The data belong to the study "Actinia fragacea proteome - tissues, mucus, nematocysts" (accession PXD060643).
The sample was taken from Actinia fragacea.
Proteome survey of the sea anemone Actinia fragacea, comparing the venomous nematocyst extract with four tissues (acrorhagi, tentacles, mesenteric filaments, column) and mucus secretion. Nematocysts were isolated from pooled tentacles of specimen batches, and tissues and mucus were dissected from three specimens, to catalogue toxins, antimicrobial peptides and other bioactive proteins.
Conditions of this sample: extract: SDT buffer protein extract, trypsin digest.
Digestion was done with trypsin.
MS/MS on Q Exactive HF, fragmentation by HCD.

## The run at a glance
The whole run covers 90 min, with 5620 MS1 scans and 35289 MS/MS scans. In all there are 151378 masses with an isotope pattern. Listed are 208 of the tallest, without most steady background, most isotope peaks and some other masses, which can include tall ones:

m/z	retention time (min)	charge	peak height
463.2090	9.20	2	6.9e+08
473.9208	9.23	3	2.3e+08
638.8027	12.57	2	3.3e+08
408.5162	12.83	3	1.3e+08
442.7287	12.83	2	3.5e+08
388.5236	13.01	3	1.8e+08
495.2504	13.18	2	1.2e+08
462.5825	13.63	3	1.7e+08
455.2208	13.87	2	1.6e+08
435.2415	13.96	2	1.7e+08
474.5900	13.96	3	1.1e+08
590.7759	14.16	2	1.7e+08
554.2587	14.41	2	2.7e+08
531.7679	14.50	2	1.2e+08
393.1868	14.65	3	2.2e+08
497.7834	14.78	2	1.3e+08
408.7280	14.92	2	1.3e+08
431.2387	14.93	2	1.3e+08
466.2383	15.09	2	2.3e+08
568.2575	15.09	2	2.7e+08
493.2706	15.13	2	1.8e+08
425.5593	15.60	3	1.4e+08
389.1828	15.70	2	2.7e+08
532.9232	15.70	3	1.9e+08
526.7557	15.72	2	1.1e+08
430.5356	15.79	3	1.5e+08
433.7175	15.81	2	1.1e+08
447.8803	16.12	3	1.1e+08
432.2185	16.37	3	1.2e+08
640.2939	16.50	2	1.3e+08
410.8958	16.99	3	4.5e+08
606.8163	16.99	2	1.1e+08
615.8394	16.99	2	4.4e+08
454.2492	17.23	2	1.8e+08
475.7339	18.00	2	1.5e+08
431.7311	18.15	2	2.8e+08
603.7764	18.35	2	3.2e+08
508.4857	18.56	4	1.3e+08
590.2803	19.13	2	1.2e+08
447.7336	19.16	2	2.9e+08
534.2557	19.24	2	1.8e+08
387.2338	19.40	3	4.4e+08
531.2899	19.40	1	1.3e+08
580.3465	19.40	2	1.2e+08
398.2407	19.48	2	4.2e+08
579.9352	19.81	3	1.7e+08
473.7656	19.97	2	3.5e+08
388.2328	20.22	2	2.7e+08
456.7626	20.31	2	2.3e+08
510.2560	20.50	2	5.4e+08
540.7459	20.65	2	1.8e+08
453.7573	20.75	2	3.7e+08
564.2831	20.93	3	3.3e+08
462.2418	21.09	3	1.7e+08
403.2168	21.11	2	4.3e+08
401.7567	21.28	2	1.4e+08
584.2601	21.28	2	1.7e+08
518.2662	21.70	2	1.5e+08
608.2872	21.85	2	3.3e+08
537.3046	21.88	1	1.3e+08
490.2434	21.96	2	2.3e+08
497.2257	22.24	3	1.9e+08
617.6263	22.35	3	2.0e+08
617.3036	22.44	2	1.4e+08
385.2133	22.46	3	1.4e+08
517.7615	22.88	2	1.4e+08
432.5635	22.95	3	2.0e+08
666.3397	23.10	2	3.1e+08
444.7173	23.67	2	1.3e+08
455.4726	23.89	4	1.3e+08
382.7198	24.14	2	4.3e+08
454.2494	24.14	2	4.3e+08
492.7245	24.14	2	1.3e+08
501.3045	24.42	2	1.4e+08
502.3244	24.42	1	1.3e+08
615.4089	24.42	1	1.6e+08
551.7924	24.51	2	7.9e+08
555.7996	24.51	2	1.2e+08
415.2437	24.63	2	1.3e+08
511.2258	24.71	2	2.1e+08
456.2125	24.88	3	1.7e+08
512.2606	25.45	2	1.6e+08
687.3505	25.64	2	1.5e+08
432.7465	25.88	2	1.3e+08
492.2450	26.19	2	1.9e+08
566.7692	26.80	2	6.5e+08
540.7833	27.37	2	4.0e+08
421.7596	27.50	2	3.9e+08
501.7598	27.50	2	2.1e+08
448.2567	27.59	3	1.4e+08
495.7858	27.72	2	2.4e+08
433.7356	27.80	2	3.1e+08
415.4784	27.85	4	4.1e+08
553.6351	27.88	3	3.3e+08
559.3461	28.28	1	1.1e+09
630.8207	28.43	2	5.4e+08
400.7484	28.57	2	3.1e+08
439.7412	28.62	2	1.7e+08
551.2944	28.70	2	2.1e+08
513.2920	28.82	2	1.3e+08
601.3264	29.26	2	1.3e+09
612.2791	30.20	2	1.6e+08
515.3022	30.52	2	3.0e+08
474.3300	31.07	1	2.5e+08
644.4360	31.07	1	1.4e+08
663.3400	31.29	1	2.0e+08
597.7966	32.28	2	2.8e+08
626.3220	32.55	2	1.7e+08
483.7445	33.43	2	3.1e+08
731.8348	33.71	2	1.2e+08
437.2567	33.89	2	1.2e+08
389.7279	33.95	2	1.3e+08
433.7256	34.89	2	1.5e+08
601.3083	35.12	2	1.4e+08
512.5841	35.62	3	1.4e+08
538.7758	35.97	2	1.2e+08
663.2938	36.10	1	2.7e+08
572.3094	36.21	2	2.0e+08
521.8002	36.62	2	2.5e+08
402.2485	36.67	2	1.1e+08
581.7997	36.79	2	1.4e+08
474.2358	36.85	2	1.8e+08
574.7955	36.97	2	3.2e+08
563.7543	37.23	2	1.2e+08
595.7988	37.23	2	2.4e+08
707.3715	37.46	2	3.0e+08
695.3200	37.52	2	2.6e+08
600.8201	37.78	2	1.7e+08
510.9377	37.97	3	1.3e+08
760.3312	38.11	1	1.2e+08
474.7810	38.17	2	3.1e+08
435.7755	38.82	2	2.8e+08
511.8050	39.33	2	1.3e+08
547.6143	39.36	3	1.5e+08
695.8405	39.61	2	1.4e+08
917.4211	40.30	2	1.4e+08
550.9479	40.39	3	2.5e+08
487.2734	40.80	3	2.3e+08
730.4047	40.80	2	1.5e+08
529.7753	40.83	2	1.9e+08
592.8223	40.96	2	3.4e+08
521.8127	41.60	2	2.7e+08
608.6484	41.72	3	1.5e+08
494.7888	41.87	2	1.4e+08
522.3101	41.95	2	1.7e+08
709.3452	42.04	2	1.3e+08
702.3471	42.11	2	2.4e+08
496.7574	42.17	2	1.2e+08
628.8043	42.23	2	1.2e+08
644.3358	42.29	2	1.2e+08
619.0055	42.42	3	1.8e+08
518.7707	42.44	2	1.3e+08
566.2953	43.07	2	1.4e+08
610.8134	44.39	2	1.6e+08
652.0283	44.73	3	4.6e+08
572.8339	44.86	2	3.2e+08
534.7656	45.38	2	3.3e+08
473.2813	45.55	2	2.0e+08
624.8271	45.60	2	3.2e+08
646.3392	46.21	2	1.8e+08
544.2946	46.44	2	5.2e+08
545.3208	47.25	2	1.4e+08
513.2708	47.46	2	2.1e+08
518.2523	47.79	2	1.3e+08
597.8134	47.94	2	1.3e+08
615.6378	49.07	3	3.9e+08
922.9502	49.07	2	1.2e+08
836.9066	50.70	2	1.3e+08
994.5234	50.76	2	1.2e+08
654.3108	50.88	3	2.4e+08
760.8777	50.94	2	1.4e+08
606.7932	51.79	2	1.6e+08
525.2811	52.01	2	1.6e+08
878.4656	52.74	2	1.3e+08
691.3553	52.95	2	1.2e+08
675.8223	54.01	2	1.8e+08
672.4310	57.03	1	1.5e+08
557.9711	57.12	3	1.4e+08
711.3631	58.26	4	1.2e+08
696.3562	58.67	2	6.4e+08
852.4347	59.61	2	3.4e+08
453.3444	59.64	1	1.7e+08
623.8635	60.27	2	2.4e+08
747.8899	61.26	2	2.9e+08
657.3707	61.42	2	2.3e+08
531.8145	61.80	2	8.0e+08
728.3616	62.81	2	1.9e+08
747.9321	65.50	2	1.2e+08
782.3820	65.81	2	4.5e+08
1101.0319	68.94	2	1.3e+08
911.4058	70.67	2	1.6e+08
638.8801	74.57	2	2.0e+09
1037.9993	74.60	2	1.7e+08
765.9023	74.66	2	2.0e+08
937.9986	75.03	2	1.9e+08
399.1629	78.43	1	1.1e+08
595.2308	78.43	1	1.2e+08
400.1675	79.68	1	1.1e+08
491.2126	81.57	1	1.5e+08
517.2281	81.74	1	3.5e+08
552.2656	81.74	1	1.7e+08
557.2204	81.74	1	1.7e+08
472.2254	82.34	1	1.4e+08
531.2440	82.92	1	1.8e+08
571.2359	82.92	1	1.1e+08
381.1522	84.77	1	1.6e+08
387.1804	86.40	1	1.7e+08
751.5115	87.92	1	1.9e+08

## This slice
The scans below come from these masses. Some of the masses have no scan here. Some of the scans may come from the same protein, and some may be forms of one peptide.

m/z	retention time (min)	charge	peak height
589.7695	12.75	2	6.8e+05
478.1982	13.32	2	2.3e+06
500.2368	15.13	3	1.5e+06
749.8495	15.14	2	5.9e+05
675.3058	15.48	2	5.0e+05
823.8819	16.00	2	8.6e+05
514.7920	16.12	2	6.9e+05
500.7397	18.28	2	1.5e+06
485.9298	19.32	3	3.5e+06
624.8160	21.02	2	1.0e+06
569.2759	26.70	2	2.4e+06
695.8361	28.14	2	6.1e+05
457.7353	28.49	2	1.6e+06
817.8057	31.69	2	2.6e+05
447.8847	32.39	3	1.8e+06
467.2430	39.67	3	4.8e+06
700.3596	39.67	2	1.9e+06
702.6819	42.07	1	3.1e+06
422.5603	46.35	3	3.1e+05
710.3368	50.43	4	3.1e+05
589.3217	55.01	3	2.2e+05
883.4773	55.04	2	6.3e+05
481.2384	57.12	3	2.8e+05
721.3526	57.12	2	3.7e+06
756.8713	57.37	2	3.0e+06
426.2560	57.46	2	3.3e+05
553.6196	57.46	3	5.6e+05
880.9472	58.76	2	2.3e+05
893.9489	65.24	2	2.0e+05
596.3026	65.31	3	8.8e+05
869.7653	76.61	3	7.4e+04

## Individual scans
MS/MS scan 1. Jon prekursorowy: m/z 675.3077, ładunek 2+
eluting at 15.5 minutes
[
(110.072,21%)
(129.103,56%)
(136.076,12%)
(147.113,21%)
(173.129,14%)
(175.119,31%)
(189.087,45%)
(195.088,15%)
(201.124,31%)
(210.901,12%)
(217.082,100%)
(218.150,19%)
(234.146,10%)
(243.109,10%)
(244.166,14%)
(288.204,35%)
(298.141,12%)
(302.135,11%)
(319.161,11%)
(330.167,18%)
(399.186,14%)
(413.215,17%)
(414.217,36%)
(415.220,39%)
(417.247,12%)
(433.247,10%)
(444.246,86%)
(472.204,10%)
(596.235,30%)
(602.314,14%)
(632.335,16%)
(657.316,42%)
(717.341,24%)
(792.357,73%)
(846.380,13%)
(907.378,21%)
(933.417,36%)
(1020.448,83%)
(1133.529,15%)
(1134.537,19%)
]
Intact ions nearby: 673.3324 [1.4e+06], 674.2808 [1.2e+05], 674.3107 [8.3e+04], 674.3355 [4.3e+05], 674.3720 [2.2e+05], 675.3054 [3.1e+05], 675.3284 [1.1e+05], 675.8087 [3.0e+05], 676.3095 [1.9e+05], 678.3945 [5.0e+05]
Leading candidate: SEISSEDSAPEAK, 0.99
Peak assignments: 217.082: b2, 444.246: y4, 1020.448: y10, 129.103: y1-18, 189.087: a2, 933.417: y9, 201.124: y2-17, 717.341: y7, 147.113: y1, 218.150: y2, 1134.537: y11+i, 330.167: b3, 1133.529: y11, 602.314: y6, 399.186: b4-18, 846.380: y8, 298.141: internal APE

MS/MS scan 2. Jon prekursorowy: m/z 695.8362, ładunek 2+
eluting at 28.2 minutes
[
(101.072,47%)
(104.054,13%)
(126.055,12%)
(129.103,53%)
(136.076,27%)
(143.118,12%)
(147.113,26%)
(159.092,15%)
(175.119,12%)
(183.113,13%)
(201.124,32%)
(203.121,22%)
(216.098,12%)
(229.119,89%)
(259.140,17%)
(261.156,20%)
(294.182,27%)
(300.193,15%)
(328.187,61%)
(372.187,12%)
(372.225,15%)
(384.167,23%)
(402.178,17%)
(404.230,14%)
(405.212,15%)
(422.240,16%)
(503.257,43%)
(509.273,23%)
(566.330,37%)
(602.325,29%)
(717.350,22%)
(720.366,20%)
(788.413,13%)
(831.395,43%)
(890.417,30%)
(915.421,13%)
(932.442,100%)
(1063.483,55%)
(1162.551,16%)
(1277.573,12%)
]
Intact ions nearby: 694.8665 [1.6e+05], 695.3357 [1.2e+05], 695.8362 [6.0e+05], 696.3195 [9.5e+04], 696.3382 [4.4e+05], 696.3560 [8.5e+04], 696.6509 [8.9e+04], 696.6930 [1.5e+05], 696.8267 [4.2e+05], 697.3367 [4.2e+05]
Leading candidate: LDVMTNDVNQNK, 0.99
Peak assignments: 932.442: y8, 229.119: b2, 328.187: b3, 1063.483: y9, 129.103: y1-18, 101.072: immonium Q, 831.395: y7, 503.257: y4, 201.124: a2, 602.325: y5, 147.113: y1, 717.350: y6, 261.156: y2, 1162.551: y10, 300.193: a3, 104.054: immonium M, 915.421: y8-17, 216.098: internal TN, 1277.573: y11, 372.187: y3-17

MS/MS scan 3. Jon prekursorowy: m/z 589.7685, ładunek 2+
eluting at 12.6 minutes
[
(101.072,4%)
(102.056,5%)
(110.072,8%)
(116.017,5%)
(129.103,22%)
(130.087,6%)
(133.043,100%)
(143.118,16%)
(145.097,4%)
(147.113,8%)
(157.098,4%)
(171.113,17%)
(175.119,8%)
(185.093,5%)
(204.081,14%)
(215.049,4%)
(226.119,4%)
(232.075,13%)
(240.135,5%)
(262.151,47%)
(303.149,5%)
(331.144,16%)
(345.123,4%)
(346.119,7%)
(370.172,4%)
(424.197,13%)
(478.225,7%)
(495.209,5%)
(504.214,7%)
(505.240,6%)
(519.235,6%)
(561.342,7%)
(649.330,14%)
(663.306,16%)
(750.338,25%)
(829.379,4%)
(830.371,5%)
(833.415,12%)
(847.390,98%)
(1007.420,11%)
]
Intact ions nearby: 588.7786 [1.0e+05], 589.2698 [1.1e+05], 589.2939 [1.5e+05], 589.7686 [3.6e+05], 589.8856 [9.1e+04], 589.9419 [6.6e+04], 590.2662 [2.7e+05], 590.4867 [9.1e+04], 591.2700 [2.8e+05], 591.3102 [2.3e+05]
Leading candidate: C[Carbamidomethyl]ANPSPQYGGK, 0.90
Peak assignments: 133.043: a1, 129.103: y1-18, 649.330: y6, 204.081: a2, 232.075: b2, 833.415: y8, 147.113: y1, 346.119: b3, 130.087: y1-17, 101.072: immonium Q, 370.172: internal ANPS

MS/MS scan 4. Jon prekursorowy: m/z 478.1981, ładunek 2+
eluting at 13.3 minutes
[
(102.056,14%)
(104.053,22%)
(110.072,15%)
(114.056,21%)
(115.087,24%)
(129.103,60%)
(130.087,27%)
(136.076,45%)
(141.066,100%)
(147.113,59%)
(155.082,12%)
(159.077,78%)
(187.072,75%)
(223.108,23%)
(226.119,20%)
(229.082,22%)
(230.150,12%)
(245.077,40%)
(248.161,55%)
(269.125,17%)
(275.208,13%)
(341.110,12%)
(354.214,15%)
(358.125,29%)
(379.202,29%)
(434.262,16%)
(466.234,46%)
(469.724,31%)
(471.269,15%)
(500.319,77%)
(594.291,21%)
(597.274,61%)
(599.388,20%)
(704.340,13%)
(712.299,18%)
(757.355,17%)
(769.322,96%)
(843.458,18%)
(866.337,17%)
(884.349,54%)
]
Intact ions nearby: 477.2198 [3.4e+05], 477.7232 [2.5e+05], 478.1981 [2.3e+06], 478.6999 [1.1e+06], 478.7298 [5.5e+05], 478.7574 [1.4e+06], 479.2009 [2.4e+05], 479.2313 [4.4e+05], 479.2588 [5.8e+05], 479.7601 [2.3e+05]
Leading candidate: ADGDMSMTK, 0.99
Peak assignments: 769.322: y7, 159.077: a2, 187.072: b2, 597.274: y5, 129.103: y1-18, 147.113: y1, 248.161: y2, 884.349: y8, 466.234: y4, 379.202: y3, 130.087: y1-17, 104.053: immonium M, 712.299: y6, 866.337: y8-18, 341.110: b4-18, 230.150: y2-18

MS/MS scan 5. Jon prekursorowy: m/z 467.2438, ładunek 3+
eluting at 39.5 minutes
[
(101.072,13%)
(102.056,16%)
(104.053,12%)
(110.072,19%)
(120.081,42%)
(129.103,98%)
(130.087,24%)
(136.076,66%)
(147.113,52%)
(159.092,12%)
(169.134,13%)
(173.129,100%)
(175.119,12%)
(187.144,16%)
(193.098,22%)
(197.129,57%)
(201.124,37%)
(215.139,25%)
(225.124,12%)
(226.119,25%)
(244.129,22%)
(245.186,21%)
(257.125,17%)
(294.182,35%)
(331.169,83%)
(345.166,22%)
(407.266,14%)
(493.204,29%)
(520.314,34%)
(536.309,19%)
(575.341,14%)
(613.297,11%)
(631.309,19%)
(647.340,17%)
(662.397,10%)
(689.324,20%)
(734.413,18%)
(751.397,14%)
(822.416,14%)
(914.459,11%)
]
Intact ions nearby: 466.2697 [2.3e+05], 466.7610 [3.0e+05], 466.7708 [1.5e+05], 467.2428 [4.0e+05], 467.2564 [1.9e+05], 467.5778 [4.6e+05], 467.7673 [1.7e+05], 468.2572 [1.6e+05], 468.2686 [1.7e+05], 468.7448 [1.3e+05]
Leading candidate: ELDKYSQELFK, 0.99
Peak assignments: 129.103: y1-18, 136.076: immonium Y, 147.113: y1, 120.081: immonium F, 294.182: y2, 215.139: a2, 130.087: y1-17, 536.309: y4, 631.309: b5-18, 647.340: y5-17, 102.056: a1, 751.397: y6, 407.266: y3, 101.072: immonium Q, 225.124: b2-18, 914.459: y7

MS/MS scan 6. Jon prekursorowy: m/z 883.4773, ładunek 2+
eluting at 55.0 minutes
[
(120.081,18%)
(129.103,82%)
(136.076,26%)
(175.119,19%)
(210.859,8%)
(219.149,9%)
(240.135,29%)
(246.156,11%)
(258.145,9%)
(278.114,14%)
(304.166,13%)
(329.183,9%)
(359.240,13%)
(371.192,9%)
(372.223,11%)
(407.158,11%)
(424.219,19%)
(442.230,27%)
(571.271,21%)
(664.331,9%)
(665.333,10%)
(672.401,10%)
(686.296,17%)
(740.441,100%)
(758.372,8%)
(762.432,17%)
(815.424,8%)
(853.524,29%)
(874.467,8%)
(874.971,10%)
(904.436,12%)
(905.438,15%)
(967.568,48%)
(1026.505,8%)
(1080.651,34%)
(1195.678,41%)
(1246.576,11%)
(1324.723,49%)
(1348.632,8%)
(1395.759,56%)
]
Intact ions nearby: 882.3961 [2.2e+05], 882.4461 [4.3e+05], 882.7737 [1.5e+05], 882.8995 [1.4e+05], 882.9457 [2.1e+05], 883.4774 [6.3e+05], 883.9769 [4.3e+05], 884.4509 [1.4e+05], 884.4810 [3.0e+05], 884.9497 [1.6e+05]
Leading candidate: [Acetyl]-AEKAEDLNLPNAVIAR, 0.99
Peak assignments: 740.441: y7, 1395.759: y13, 1324.723: y12, 967.568: y9, 1195.678: y11, 1080.651: y10, 240.135: internal EK-18, 853.524: y8, 442.230: b4, 571.271: b5, 175.119: y1, 424.219: b4-18, 762.432: y14^2, 686.296: b6, 359.240: y3, 246.156: y2, 874.971: prec-18^2+i, 329.183: internal EKA, 258.145: internal EK, 371.192: b3, 874.467: prec-18^2, 1026.505: b9

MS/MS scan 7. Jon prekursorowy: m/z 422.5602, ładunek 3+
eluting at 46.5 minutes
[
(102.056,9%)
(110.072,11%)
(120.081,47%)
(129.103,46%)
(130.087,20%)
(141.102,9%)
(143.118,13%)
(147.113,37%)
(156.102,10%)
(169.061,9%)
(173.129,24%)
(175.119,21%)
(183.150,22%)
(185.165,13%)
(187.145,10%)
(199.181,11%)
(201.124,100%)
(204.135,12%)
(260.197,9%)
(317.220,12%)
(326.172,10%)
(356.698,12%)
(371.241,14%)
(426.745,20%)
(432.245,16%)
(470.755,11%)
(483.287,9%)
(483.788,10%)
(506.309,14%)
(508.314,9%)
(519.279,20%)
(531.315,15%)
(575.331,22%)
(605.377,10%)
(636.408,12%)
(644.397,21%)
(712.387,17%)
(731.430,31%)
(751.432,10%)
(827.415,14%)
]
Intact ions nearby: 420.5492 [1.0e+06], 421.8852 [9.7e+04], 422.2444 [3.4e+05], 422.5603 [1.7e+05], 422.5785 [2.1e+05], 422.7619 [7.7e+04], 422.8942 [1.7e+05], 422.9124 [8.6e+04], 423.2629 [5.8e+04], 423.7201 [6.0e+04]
Leading candidate: DIPLDHGFPVR, 0.99
Peak assignments: 201.124: a2, 120.081: immonium F, 575.331: y5, 175.119: y1, 519.279: y9^2, 712.387: y6, 371.241: y3, 827.415: y7, 356.698: y6^2, 110.072: immonium H, 470.755: y8^2, 326.172: b3

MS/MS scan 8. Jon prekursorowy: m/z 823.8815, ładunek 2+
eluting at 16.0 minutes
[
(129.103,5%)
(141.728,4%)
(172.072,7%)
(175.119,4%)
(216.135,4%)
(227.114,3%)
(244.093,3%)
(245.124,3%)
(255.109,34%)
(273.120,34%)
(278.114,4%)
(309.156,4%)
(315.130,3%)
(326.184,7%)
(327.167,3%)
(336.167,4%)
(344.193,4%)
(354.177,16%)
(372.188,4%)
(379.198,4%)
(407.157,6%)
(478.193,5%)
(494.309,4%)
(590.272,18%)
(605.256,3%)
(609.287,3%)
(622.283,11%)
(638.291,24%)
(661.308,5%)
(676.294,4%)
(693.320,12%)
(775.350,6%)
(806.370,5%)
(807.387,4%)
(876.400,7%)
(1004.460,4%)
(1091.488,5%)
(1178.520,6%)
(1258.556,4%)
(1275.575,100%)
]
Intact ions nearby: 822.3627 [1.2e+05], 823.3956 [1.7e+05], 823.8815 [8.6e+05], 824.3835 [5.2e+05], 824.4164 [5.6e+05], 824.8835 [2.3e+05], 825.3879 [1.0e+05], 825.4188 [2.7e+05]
Leading candidate: GNTVPSSQTNAPTC[Carbamidomethyl]GR, 0.99
Peak assignments: 1275.575: y12, 255.109: b3-18, 273.120: b3, 638.291: y12^2, 590.272: y5, 354.177: b4-18, 172.072: b2, 876.400: y8, 775.350: y7, 1178.520: y11, 661.308: y6, 1091.488: y10, 344.193: a4, 1004.460: y9, 372.188: b4, 1258.556: y12-17, 175.119: y1, 245.124: a3

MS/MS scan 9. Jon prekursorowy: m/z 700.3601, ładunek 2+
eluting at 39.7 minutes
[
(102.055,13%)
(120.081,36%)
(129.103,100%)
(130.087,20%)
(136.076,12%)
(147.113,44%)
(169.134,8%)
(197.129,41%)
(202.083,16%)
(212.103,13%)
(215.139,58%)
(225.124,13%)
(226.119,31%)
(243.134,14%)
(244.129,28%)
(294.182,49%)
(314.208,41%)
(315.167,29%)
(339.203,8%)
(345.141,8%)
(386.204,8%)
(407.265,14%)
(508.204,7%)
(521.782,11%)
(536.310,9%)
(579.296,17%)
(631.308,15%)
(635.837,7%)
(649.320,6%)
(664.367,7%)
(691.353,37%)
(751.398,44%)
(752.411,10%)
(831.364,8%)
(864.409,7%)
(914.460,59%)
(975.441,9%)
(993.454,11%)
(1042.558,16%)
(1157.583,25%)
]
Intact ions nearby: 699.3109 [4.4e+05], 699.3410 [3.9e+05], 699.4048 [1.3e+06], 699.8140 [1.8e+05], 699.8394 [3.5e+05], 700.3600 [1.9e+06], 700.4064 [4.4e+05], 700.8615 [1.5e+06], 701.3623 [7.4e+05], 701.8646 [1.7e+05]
The same neutral mass as scan 5, at another charge and at about the same time. Recurring here: scan 5's y1, y2, y3, y4, y6 and y7.
Leading candidate: ELDKYSQELFK, 0.99
Peak assignments: 129.103: y1-18, 914.460: y7, 215.139: a2, 294.182: y2, 147.113: y1, 751.398: y6, 691.353: prec-18^2, 120.081: immonium F, 244.129: internal DK, 1157.583: y9, 130.087: y1-17, 579.296: y9^2, 1042.558: y8, 631.308: b5-18, 243.134: b2, 407.265: y3, 225.124: b2-18, 102.055: a1, 136.076: immonium Y, 993.454: b8, 521.782: y8^2, 536.310: y4, 975.441: b8-18, 345.141: internal SQE, 635.837: y10^2, 864.409: b7, 508.204: internal YSQE, 664.367: y5, 649.320: b5

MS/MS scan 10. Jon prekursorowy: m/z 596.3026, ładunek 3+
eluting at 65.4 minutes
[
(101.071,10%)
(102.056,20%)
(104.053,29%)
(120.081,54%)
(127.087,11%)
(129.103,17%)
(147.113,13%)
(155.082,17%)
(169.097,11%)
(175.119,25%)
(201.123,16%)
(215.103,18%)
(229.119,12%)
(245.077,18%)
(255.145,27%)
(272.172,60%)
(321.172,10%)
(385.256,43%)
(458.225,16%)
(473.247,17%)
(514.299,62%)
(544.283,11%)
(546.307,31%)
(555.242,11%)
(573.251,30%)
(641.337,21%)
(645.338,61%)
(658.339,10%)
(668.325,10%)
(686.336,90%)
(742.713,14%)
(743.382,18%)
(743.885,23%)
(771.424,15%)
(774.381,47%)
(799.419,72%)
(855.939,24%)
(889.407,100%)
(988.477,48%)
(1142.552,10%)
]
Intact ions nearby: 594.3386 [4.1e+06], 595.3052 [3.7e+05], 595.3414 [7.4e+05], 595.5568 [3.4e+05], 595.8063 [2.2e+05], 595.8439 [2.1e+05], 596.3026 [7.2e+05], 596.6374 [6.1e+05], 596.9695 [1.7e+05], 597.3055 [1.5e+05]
Leading candidate: KDDVDLIVDEMEIPR, 0.99
Peak assignments: 889.407: y7, 686.336: b6, 799.419: b7, 514.299: y4, 645.338: y5, 272.172: y2, 988.477: y8, 774.381: y6, 385.256: y3, 573.251: b5, 104.053: immonium M, 255.145: y2-17, 175.119: y1, 102.056: immonium E, 245.077: internal DE, 215.103: internal DV, 458.225: b4, 201.123: internal DL-28, 771.424: a7, 229.119: internal DL, 555.242: b5-18, 658.339: a6, 1142.552: b10, 668.325: b6-18

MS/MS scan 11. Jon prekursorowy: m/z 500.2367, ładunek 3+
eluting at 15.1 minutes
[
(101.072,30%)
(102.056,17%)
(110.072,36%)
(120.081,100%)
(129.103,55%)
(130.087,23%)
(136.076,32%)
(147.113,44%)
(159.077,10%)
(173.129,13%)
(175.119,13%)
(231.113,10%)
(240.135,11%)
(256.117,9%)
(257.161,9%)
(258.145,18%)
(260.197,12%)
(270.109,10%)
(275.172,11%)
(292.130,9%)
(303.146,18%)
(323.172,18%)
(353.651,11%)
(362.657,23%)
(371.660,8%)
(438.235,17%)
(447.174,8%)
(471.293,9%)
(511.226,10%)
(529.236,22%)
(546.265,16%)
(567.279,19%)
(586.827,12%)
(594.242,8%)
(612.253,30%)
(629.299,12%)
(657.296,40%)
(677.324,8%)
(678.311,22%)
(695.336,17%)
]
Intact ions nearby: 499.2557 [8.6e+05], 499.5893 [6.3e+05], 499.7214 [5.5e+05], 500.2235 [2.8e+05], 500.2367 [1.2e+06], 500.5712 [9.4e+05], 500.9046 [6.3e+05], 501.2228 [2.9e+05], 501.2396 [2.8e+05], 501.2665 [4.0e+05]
Leading candidate: ERENQFQEYQK, 0.99
Peak assignments: 120.081: immonium F, 129.103: y1-18, 147.113: y1, 657.296: b5, 136.076: immonium Y, 101.072: immonium Q, 130.087: y1-17, 529.236: b4, 678.311: y5-17, 567.279: y4, 258.145: y2-17, 695.336: y5, 438.235: y3, 102.056: a1, 629.299: a5, 275.172: y2, 511.226: b4-18, 292.130: internal YQ, 256.117: b4-18^2, 257.161: y2-18, 677.324: y5-18

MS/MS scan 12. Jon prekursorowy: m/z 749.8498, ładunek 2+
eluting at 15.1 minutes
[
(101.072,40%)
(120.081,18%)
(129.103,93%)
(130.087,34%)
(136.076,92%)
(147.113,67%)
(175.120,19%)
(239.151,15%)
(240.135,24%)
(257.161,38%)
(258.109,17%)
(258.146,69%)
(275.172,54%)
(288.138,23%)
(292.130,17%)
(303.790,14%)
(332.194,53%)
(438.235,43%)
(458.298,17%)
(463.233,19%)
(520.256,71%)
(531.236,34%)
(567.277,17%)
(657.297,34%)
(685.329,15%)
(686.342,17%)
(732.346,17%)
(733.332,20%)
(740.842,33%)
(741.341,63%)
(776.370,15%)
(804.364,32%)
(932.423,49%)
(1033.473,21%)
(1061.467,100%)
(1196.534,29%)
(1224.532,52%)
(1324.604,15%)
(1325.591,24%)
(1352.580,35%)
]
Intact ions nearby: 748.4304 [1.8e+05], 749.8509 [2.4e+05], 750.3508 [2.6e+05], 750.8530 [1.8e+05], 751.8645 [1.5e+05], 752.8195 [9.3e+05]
The same neutral mass as scan 11, at another charge and at about the same time. Recurring here: that scan's b5, y1, y2, y3 and y4.
Leading candidate: ERENQFQEYQK, 0.99
Peak assignments: 1061.467: b8, 129.103: y1-18, 136.076: immonium Y, 258.146: y2-17, 147.113: y1, 741.341: prec-17^2, 275.172: y2, 1224.532: b9, 932.423: b7, 438.235: y3, 101.072: immonium Q, 257.161: y2-18, 1352.580: b10, 657.297: b5, 531.236: b8^2, 130.087: y1-17, 740.842: prec-18^2, 804.364: b6, 1196.534: y9-17, 1033.473: a8, 120.081: immonium F, 567.277: y4, 258.109: internal QE, 292.130: internal YQ, 685.329: y10^2, 776.370: a6

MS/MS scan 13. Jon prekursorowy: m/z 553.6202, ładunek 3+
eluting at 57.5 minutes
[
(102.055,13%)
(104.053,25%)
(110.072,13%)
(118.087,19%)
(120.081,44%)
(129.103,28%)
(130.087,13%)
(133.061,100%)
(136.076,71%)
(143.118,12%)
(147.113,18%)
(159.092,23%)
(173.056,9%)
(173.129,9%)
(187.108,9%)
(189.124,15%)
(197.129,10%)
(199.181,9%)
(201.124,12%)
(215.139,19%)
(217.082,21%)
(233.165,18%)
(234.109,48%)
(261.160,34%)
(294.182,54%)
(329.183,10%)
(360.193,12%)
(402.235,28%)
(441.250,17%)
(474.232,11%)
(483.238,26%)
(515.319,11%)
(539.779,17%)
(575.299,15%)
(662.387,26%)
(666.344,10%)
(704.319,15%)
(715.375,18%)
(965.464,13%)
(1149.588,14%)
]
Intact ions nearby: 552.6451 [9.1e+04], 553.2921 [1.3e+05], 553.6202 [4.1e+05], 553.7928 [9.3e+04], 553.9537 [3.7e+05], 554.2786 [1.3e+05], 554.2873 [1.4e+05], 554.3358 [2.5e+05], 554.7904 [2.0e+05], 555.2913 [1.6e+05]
Leading candidate: EHKGDVVEALAYLTN, 0.90
Peak assignments: 133.061: y1, 136.076: immonium Y, 234.109: y2, 483.238: b9^2, 217.082: y2-17, 215.139: internal LT, 539.779: b10^2, 575.299: b11^2, 1149.588: b11, 965.464: b9, 102.055: a1, 110.072: immonium H, 474.232: b9-18^2, 329.183: y3-18, 197.129: internal LT-18, 173.056: internal GD

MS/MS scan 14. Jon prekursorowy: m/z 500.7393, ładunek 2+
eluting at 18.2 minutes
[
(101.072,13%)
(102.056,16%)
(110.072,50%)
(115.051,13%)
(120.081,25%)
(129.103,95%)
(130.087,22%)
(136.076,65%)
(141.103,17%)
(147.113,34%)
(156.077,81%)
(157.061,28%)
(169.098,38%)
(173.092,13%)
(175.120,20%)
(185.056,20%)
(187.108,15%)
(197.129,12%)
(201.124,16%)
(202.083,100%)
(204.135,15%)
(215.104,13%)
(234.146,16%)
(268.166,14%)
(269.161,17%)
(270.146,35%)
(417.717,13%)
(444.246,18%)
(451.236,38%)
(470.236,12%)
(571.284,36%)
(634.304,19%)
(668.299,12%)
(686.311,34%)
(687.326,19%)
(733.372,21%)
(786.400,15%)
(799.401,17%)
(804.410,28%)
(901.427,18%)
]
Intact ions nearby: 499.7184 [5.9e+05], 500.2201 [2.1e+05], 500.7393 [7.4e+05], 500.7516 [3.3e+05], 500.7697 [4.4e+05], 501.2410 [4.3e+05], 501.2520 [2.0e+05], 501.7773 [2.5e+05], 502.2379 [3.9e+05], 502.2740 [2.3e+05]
Leading candidate: GKESEHEGK, 0.90
Peak assignments: 129.103: y1-18, 110.072: immonium H, 169.098: b2-17, 147.113: y1, 686.311: y6, 130.087: y1-17, 102.056: immonium E, 187.108: y2-17, 204.135: y2, 470.236: y4, 668.299: b6

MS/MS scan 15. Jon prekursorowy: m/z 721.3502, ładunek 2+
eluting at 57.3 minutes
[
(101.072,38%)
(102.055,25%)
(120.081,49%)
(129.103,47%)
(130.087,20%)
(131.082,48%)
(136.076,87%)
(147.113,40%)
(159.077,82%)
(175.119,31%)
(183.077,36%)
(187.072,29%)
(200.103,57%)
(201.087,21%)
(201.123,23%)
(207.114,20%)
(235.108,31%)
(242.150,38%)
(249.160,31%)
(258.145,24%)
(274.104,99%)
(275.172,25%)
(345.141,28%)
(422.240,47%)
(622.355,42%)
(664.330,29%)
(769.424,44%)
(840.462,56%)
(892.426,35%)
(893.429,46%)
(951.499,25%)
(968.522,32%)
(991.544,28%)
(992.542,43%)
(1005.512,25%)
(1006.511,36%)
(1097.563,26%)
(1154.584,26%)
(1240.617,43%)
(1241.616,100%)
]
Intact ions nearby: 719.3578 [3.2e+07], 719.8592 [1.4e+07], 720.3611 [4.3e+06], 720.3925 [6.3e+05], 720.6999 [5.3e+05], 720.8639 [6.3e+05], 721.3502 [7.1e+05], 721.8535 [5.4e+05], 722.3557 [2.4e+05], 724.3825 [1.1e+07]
Leading candidate: SADAEQAFSLFQK, 0.99
Peak assignments: 274.104: b3, 159.077: b2, 200.103: internal QA, 840.462: y7, 120.081: immonium F, 131.082: a2, 129.103: y1-18, 422.240: y3, 769.424: y6, 622.355: y5, 147.113: y1, 101.072: immonium Q, 183.077: internal AE-18, 968.522: y8, 235.108: internal FS, 187.072: internal AD, 345.141: b4, 1097.563: y9, 275.172: y2, 102.055: immonium E, 951.499: y8-17, 258.145: y2-17, 201.123: internal SL, 201.087: internal AE, 207.114: internal FS-28, 130.087: y1-17

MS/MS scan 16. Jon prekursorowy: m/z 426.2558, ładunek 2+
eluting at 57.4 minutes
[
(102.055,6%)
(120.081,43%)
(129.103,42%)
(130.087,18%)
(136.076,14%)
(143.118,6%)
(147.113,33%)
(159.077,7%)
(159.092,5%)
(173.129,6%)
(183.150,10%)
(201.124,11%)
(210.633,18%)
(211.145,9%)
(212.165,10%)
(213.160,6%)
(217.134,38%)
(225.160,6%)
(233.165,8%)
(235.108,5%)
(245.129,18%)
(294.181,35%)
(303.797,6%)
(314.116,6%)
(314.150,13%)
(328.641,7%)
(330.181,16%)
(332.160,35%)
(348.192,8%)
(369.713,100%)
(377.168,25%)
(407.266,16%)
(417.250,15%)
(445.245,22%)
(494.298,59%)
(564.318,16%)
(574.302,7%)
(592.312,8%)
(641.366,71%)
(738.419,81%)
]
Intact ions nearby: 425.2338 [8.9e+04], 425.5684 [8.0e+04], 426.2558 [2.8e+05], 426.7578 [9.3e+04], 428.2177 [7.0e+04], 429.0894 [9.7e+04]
Leading candidate: IPFSLFK, 0.95
Peak assignments: 369.713: y6^2, 738.419: y6, 641.366: y5, 494.298: y4, 120.081: immonium F, 129.103: y1-18, 217.134: internal PF-28, 294.181: y2, 332.160: internal PFS, 147.113: y1, 445.245: b4, 245.129: internal PF, 130.087: y1-17, 330.181: internal FSL-18, 407.266: y3, 417.250: prec-18^2, 314.150: internal PFS-18, 201.124: internal SL, 183.150: a2, 211.145: b2, 592.312: internal PFSLF, 348.192: internal FSL, 173.129: internal SL-28, 235.108: internal FS

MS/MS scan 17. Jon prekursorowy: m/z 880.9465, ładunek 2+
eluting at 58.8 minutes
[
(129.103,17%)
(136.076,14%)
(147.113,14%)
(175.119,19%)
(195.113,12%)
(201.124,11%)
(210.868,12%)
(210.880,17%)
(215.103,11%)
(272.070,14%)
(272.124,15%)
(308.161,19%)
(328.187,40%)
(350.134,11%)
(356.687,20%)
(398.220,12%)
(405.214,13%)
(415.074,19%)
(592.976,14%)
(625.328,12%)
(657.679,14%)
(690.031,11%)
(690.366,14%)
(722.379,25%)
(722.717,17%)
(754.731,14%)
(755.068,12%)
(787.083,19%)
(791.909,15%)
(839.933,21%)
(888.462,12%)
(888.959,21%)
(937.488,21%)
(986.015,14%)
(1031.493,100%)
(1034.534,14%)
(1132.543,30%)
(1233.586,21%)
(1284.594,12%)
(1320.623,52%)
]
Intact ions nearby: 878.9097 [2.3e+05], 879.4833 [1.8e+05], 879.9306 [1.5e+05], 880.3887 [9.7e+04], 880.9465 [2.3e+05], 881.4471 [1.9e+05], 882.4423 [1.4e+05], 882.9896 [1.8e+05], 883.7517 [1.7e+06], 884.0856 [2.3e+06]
Leading candidate: VDIISTTPATGGFYYR, 0.90
Peak assignments: 1031.493: y9, 1320.623: y12, 328.187: b3, 1132.543: y10, 1233.586: y11, 175.119: y1, 136.076: immonium Y, 215.103: b2

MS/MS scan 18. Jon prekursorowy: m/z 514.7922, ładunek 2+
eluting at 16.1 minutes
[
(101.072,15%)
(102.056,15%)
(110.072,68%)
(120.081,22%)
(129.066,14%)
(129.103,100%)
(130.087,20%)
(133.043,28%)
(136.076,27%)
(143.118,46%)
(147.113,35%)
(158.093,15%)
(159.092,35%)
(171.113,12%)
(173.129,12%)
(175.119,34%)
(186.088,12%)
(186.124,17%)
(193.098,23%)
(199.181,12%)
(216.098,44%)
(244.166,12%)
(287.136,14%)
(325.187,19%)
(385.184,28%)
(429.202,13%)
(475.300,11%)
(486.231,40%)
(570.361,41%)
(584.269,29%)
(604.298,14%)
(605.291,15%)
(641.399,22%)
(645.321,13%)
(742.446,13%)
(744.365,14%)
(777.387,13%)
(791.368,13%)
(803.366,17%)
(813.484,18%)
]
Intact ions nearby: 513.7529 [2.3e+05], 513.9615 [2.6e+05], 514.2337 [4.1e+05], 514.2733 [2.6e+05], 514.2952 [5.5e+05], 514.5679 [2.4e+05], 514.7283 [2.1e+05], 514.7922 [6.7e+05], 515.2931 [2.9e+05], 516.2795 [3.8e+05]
Leading candidate: TNATAPVQVK, 0.99
Peak assignments: 129.103: y1-18, 216.098: b2, 570.361: y5, 147.113: y1, 641.399: y6, 130.087: y1-17, 325.187: internal PVQ, 813.484: y8, 101.072: immonium Q, 287.136: b3, 742.446: y7

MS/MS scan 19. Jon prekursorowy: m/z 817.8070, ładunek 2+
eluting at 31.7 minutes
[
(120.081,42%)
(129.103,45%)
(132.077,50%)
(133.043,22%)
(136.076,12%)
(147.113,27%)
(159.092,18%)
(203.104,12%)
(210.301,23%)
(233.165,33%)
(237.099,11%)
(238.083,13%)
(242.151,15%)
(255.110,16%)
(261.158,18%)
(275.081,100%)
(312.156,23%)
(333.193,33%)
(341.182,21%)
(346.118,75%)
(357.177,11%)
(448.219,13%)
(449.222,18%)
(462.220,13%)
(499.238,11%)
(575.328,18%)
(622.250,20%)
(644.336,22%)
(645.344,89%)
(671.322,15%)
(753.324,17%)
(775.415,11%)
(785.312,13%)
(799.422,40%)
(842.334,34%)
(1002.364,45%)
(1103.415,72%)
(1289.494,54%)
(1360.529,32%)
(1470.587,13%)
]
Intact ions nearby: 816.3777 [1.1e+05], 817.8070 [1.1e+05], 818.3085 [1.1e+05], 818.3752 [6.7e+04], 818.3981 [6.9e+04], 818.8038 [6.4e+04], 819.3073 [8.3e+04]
Leading candidate: NC[Carbamidomethyl]AWTC[Carbamidomethyl]GYC[Carbamidomethyl]DAEK, 0.99
Peak assignments: 275.081: b2, 346.118: b3, 1103.415: y9, 1289.494: y10, 1002.364: y8, 129.103: y1-18, 842.334: y7, 1360.529: y11, 147.113: y1, 133.043: immonium C(cam), 622.250: y5, 159.092: immonium W, 785.312: y6, 462.220: y4, 136.076: immonium Y

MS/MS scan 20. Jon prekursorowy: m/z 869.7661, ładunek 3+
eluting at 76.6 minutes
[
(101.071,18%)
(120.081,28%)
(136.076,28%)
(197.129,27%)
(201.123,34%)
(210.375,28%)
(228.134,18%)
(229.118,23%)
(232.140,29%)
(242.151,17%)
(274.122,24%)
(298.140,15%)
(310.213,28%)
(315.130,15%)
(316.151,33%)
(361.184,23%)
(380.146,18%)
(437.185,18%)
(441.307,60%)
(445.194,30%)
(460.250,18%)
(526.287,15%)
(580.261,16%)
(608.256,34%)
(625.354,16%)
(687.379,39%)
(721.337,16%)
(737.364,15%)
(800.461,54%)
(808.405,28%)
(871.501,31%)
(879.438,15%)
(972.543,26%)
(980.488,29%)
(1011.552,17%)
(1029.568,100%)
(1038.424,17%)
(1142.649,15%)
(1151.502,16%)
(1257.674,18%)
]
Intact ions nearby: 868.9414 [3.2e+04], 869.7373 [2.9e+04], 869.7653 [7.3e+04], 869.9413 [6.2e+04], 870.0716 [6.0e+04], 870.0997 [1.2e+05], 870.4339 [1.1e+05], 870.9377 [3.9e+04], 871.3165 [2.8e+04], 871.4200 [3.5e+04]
Leading candidate: VTDYAEETEIQADIGTALNLVEGR, 0.99
Peak assignments: 1029.568: y10, 800.461: y7, 687.379: y6, 201.123: b2, 316.151: b3, 871.501: y8, 232.140: y2, 136.076: immonium Y, 972.543: y9, 229.118: internal DI, 361.184: y3, 380.146: internal TDY, 1257.674: y12, 101.071: immonium Q, 460.250: y4, 228.134: internal LN, 1038.424: b9, 242.151: internal IQ, 1011.552: y10-18, 1151.502: b10, 298.140: b3-18, 1142.649: y11, 315.130: internal QAD

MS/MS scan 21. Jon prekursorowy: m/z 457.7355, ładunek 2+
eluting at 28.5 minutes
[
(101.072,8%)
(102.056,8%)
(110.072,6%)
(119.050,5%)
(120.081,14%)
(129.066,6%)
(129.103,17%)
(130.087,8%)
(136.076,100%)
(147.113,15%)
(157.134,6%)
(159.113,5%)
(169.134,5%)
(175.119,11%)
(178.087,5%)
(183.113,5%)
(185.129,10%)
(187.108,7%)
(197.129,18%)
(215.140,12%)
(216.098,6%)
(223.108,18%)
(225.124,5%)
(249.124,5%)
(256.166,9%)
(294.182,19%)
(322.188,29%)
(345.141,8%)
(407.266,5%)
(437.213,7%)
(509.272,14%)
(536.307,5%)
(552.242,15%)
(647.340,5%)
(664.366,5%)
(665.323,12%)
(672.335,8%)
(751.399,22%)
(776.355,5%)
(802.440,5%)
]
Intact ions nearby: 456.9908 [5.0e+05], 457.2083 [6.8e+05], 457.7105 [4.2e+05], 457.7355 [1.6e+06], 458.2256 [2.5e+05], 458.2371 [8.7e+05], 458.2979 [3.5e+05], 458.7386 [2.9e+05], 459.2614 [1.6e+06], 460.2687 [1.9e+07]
Against scan 9, this peptide measures about 485.25 Da lighter. The peaks in common include scan 9's y1, y2, y3, y4, y5 and y6.
Leading candidate: YSQELFK, 0.99
Peak assignments: 136.076: immonium Y, 751.399: y6, 294.182: y2, 223.108: a2, 129.103: y1-18, 147.113: y1, 120.081: immonium F, 101.072: immonium Q, 130.087: y1-17, 102.056: immonium E, 345.141: internal SQE, 216.098: internal SQ, 664.366: y5, 407.266: y3, 536.307: y4, 647.340: y5-17

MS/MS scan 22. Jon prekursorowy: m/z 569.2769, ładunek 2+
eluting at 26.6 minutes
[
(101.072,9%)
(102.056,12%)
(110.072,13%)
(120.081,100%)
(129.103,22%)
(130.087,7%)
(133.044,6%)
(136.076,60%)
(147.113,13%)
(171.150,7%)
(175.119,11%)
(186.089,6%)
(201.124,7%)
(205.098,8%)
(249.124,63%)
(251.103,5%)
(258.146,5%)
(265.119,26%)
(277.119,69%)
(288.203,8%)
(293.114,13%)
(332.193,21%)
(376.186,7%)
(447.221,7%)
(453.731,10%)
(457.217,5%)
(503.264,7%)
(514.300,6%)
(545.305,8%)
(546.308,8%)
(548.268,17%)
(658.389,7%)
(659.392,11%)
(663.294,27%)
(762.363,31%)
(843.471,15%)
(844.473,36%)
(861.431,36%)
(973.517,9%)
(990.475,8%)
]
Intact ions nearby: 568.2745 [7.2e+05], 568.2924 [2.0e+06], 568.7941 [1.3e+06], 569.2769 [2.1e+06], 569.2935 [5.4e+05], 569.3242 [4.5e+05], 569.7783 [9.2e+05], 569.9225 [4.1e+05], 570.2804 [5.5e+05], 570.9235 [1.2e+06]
Leading candidate: FEVVDTDGQK, 0.99
Peak assignments: 120.081: immonium F, 277.119: b2, 249.124: a2, 861.431: y8, 762.363: y7, 663.294: y6, 129.103: y1-18, 332.193: y3, 548.268: y5, 147.113: y1, 102.056: immonium E, 101.072: immonium Q, 990.475: y9, 376.186: b3, 130.087: y1-17, 447.221: y4, 186.089: internal GQ, 258.146: y2-17

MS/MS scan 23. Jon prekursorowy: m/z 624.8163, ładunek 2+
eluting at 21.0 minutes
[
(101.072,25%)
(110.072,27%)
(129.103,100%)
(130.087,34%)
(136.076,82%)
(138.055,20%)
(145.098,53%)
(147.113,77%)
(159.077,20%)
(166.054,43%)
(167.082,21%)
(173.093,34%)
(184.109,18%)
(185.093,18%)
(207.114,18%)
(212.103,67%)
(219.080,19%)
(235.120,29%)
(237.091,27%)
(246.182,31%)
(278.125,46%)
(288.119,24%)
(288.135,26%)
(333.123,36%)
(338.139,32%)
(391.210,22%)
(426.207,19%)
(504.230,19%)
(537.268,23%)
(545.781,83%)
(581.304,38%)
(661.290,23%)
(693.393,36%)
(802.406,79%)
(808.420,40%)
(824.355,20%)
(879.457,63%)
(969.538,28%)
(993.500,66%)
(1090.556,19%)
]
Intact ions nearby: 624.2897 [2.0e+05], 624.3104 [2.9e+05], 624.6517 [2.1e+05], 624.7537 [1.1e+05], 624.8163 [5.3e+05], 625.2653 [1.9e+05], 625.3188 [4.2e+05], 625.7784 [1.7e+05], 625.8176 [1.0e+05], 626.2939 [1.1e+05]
Leading candidate: GTPNADGQYVVK, 0.99
Peak assignments: 129.103: y1-18, 545.781: y10^2, 136.076: immonium Y, 147.113: y1, 993.500: y9, 879.457: y8, 808.420: y7, 693.393: y6, 130.087: y1-17, 246.182: y2, 101.072: immonium Q, 537.268: y10-17^2, 159.077: b2, 1090.556: y10

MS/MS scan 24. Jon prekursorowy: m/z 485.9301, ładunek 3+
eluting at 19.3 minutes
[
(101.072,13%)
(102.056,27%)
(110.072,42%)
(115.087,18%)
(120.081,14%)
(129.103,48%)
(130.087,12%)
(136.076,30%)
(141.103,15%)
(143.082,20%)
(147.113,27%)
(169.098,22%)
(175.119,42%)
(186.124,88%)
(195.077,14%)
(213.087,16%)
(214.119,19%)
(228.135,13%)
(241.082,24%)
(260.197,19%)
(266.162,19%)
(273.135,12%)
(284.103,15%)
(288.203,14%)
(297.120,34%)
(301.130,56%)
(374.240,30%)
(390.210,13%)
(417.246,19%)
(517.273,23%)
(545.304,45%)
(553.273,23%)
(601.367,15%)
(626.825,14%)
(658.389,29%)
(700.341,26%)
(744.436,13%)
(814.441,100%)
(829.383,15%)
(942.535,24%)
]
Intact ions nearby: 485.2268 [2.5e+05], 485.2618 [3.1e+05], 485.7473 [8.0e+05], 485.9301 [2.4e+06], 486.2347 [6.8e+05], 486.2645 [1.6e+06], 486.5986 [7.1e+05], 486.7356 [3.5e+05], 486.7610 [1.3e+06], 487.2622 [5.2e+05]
Leading candidate: NVYHKPSINLDR, 0.90
Peak assignments: 814.441: y7, 186.124: a2, 175.119: y1, 110.072: immonium H, 136.076: immonium Y, 942.535: y8, 517.273: y4, 214.119: b2

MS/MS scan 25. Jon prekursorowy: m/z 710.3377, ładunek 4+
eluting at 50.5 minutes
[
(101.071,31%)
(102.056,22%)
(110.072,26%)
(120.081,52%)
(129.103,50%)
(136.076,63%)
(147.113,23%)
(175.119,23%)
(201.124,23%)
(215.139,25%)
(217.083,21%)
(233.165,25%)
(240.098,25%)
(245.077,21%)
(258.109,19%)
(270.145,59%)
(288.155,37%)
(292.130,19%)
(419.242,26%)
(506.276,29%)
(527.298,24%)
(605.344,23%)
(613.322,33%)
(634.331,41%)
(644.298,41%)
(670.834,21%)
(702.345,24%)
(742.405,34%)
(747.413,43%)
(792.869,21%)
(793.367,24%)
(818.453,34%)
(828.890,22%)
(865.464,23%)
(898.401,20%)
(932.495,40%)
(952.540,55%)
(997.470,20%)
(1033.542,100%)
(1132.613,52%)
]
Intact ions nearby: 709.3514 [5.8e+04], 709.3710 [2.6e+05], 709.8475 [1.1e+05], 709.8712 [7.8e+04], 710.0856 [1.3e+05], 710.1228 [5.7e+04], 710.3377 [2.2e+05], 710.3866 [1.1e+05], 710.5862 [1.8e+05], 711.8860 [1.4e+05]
Leading candidate: IFEQHGADVNAADEDGDTPLHVSLMR isolated at M+1, 0.90
Peak assignments: 952.540: y8, 120.081: immonium F, 742.405: y6, 613.322: y11^2, 101.071: immonium Q, 506.276: y4, 110.072: immonium H, 419.242: y3, 233.165: a2, 527.298: y9^2, 793.367: y14^2+i, 175.119: y1, 605.344: y5, 102.056: immonium E, 792.869: y14^2, 670.834: y12^2, 997.470: b9, 898.401: b8, 258.109: internal AAD

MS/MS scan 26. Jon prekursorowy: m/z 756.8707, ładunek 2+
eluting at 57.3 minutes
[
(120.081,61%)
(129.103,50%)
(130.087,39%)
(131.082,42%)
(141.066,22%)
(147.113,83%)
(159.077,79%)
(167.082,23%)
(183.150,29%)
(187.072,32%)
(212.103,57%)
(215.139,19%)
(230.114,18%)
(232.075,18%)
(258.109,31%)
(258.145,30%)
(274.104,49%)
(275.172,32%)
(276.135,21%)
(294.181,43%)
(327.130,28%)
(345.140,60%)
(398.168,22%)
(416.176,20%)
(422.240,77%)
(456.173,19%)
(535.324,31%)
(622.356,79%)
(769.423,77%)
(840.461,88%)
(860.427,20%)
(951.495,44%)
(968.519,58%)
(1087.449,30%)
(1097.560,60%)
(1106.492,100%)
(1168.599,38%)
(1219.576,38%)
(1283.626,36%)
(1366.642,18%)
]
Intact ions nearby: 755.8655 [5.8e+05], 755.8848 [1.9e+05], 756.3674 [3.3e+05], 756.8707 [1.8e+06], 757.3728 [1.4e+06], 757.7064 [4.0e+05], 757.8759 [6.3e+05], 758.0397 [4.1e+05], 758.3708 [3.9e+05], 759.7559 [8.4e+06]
Relative to scan 15, the neutral mass is about 71.04 Da heavier. The peaks in common include that scan's y1, y2, y3, y5, y6, y7, y8 and y9. Shifted by that mass: that scan's b2 to 230.114 (b3 here), b3 to 345.140 (b4 here), b4 to 416.176 (b5 here).
Leading candidate: ASADAEQAFSLFQK, 0.99
Peak assignments: 840.461: y7, 147.113: y1, 159.077: b2, 622.356: y5, 422.240: y3, 769.423: y6, 120.081: immonium F, 345.140: b4, 1097.560: y9, 968.519: y8, 212.103: b3-18, 129.103: y1-18, 274.104: internal SAD, 951.495: y8-17, 131.082: a2, 130.087: y1-17, 1168.599: y10, 1283.626: y11, 275.172: y2, 187.072: internal AD, 535.324: y4, 258.109: internal EQ, 258.145: y2-17, 327.130: b4-18, 398.168: b5-18, 141.066: b2-18, 276.135: internal FQ, 416.176: b5, 230.114: b3

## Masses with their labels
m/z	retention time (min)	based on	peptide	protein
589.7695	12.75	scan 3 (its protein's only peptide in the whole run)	C[Carbamidomethyl]ANPSPQYGGK	Coadhesin-like (A0A6P8IM78) (rests on one peptide)
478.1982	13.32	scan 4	ADGDMSMTK	Cdc42-interacting protein 4 homolog (A0A6P8IB18)
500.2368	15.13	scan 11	ERENQFQEYQK	V-type proton ATPase subunit G (A0A6P8HZH9)
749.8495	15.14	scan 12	ERENQFQEYQK	V-type proton ATPase subunit G (A0A6P8HZH9)
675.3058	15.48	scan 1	SEISSEDSAPEAK	DNA polymerase epsilon subunit 3 (A0A6P8IX46)
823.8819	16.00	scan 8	GNTVPSSQTNAPTC[Carbamidomethyl]GR	Chymotrypsin-like elastase family member 2A (A0A6P8JAL1)
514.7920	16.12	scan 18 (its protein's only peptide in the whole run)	TNATAPVQVK	Metacaspase-1-like isoform X1 (A0A6P8IAV3) (rests on one peptide)
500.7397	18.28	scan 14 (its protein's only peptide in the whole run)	GKESEHEGK	Xyloside xylosyltransferase 1-like (A0A6P8ITK0) (rests on one peptide)
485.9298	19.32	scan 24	NVYHKPSINLDR	Large ribosomal subunit protein uL15 (A0A6P8HX90)
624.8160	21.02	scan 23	GTPNADGQYVVK	Costars family protein v1g158749-like (A0A6P8I5P4)
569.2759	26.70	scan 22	FEVVDTDGQK	coproporphyrinogen oxidase (A0A6P8HGW6)
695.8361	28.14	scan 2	LDVMTNDVNQNK	V-type proton ATPase subunit G (A0A6P8HZH9)
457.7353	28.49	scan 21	YSQELFK	Cdc42-interacting protein 4 homolog (A0A6P8IB18)
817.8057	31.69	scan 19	NC[Carbamidomethyl]AWTC[Carbamidomethyl]GYC[Carbamidomethyl]DAEK	Chymotrypsin-like elastase family member 2A (A0A6P8JAL1)
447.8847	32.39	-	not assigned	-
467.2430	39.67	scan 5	ELDKYSQELFK	Cdc42-interacting protein 4 homolog (A0A6P8IB18)
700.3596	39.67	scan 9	ELDKYSQELFK	Cdc42-interacting protein 4 homolog (A0A6P8IB18)
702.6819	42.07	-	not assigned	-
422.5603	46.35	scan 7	DIPLDHGFPVR	Sulfite oxidase (A0A6P8HGP3)
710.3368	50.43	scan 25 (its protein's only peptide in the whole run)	IFEQHGADVNAADEDGDTPLHVSLMR isolated at M+1	RING-type E3 ubiquitin transferase (A0A6P8IFH1) (rests on one peptide)
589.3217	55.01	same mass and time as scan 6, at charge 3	[Acetyl]-AEKAEDLNLPNAVIAR	DNA polymerase epsilon subunit 3 (A0A6P8IX46)
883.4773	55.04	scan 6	[Acetyl]-AEKAEDLNLPNAVIAR	DNA polymerase epsilon subunit 3 (A0A6P8IX46)
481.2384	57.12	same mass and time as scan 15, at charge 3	SADAEQAFSLFQK	Cdc42-interacting protein 4 homolog (A0A6P8IB18)
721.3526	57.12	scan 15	SADAEQAFSLFQK	Cdc42-interacting protein 4 homolog (A0A6P8IB18)
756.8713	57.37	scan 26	ASADAEQAFSLFQK	Cdc42-interacting protein 4 homolog (A0A6P8IB18)
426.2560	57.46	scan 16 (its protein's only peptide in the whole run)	IPFSLFK	Ropporin-1-like protein (A0A6P8J159) (rests on one peptide)
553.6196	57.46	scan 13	EHKGDVVEALAYLTN	Huntingtin-interacting protein K-like (A0A6P8HVY0)
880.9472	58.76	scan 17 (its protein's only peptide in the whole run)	VDIISTTPATGGFYYR	RING-type E3 ubiquitin transferase (A0A6P8IFH1) (rests on one peptide)
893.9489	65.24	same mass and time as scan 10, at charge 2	KDDVDLIVDEMEIPR	Huntingtin-interacting protein K-like (A0A6P8HVY0)
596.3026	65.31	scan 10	KDDVDLIVDEMEIPR	Huntingtin-interacting protein K-like (A0A6P8HVY0)
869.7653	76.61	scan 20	VTDYAEETEIQADIGTALNLVEGR	Huntingtin-interacting protein K-like (A0A6P8HVY0)

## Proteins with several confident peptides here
- Scans 1 and 6: 2 peptides of DNA polymerase epsilon subunit 3 (LOC116304953, A0A6P8IX46, Actinia tenebrosa). These scans cover residues 2-17 and 111-123 of its 146 residues.
- Scans 2, 11 and 12: 2 peptides of V-type proton ATPase subunit G (LOC116294531, A0A6P8HZH9, Actinia tenebrosa). These scans cover residues 50-60 and 81-92 of its 116 residues.
- Scans 4, 5, 9, 15, 21 and 26: 5 peptides of Cdc42-interacting protein 4 homolog (LOC116298273, A0A6P8IB18, Actinia tenebrosa). These scans cover residues 142-164 and 386-396 of its 514 residues.
- Scans 8 and 19: 2 peptides of Chymotrypsin-like elastase family member 2A (LOC116308478, A0A6P8JAL1, Actinia tenebrosa). These scans cover residues 60-72 and 113-128 of its 378 residues.
- Scans 10, 13 and 20: 3 peptides of Huntingtin-interacting protein K-like (LOC116295739, A0A6P8HVY0, Actinia tenebrosa). These scans cover residues 20-43, 65-79 and 88-102 of its 102 residues.
- Scans 17 and 25: 2 peptides of RING-type E3 ubiquitin transferase (LOC116300724, A0A6P8IFH1, Actinia tenebrosa). These scans cover residues 213-228 and 692-717 of its 1995 residues.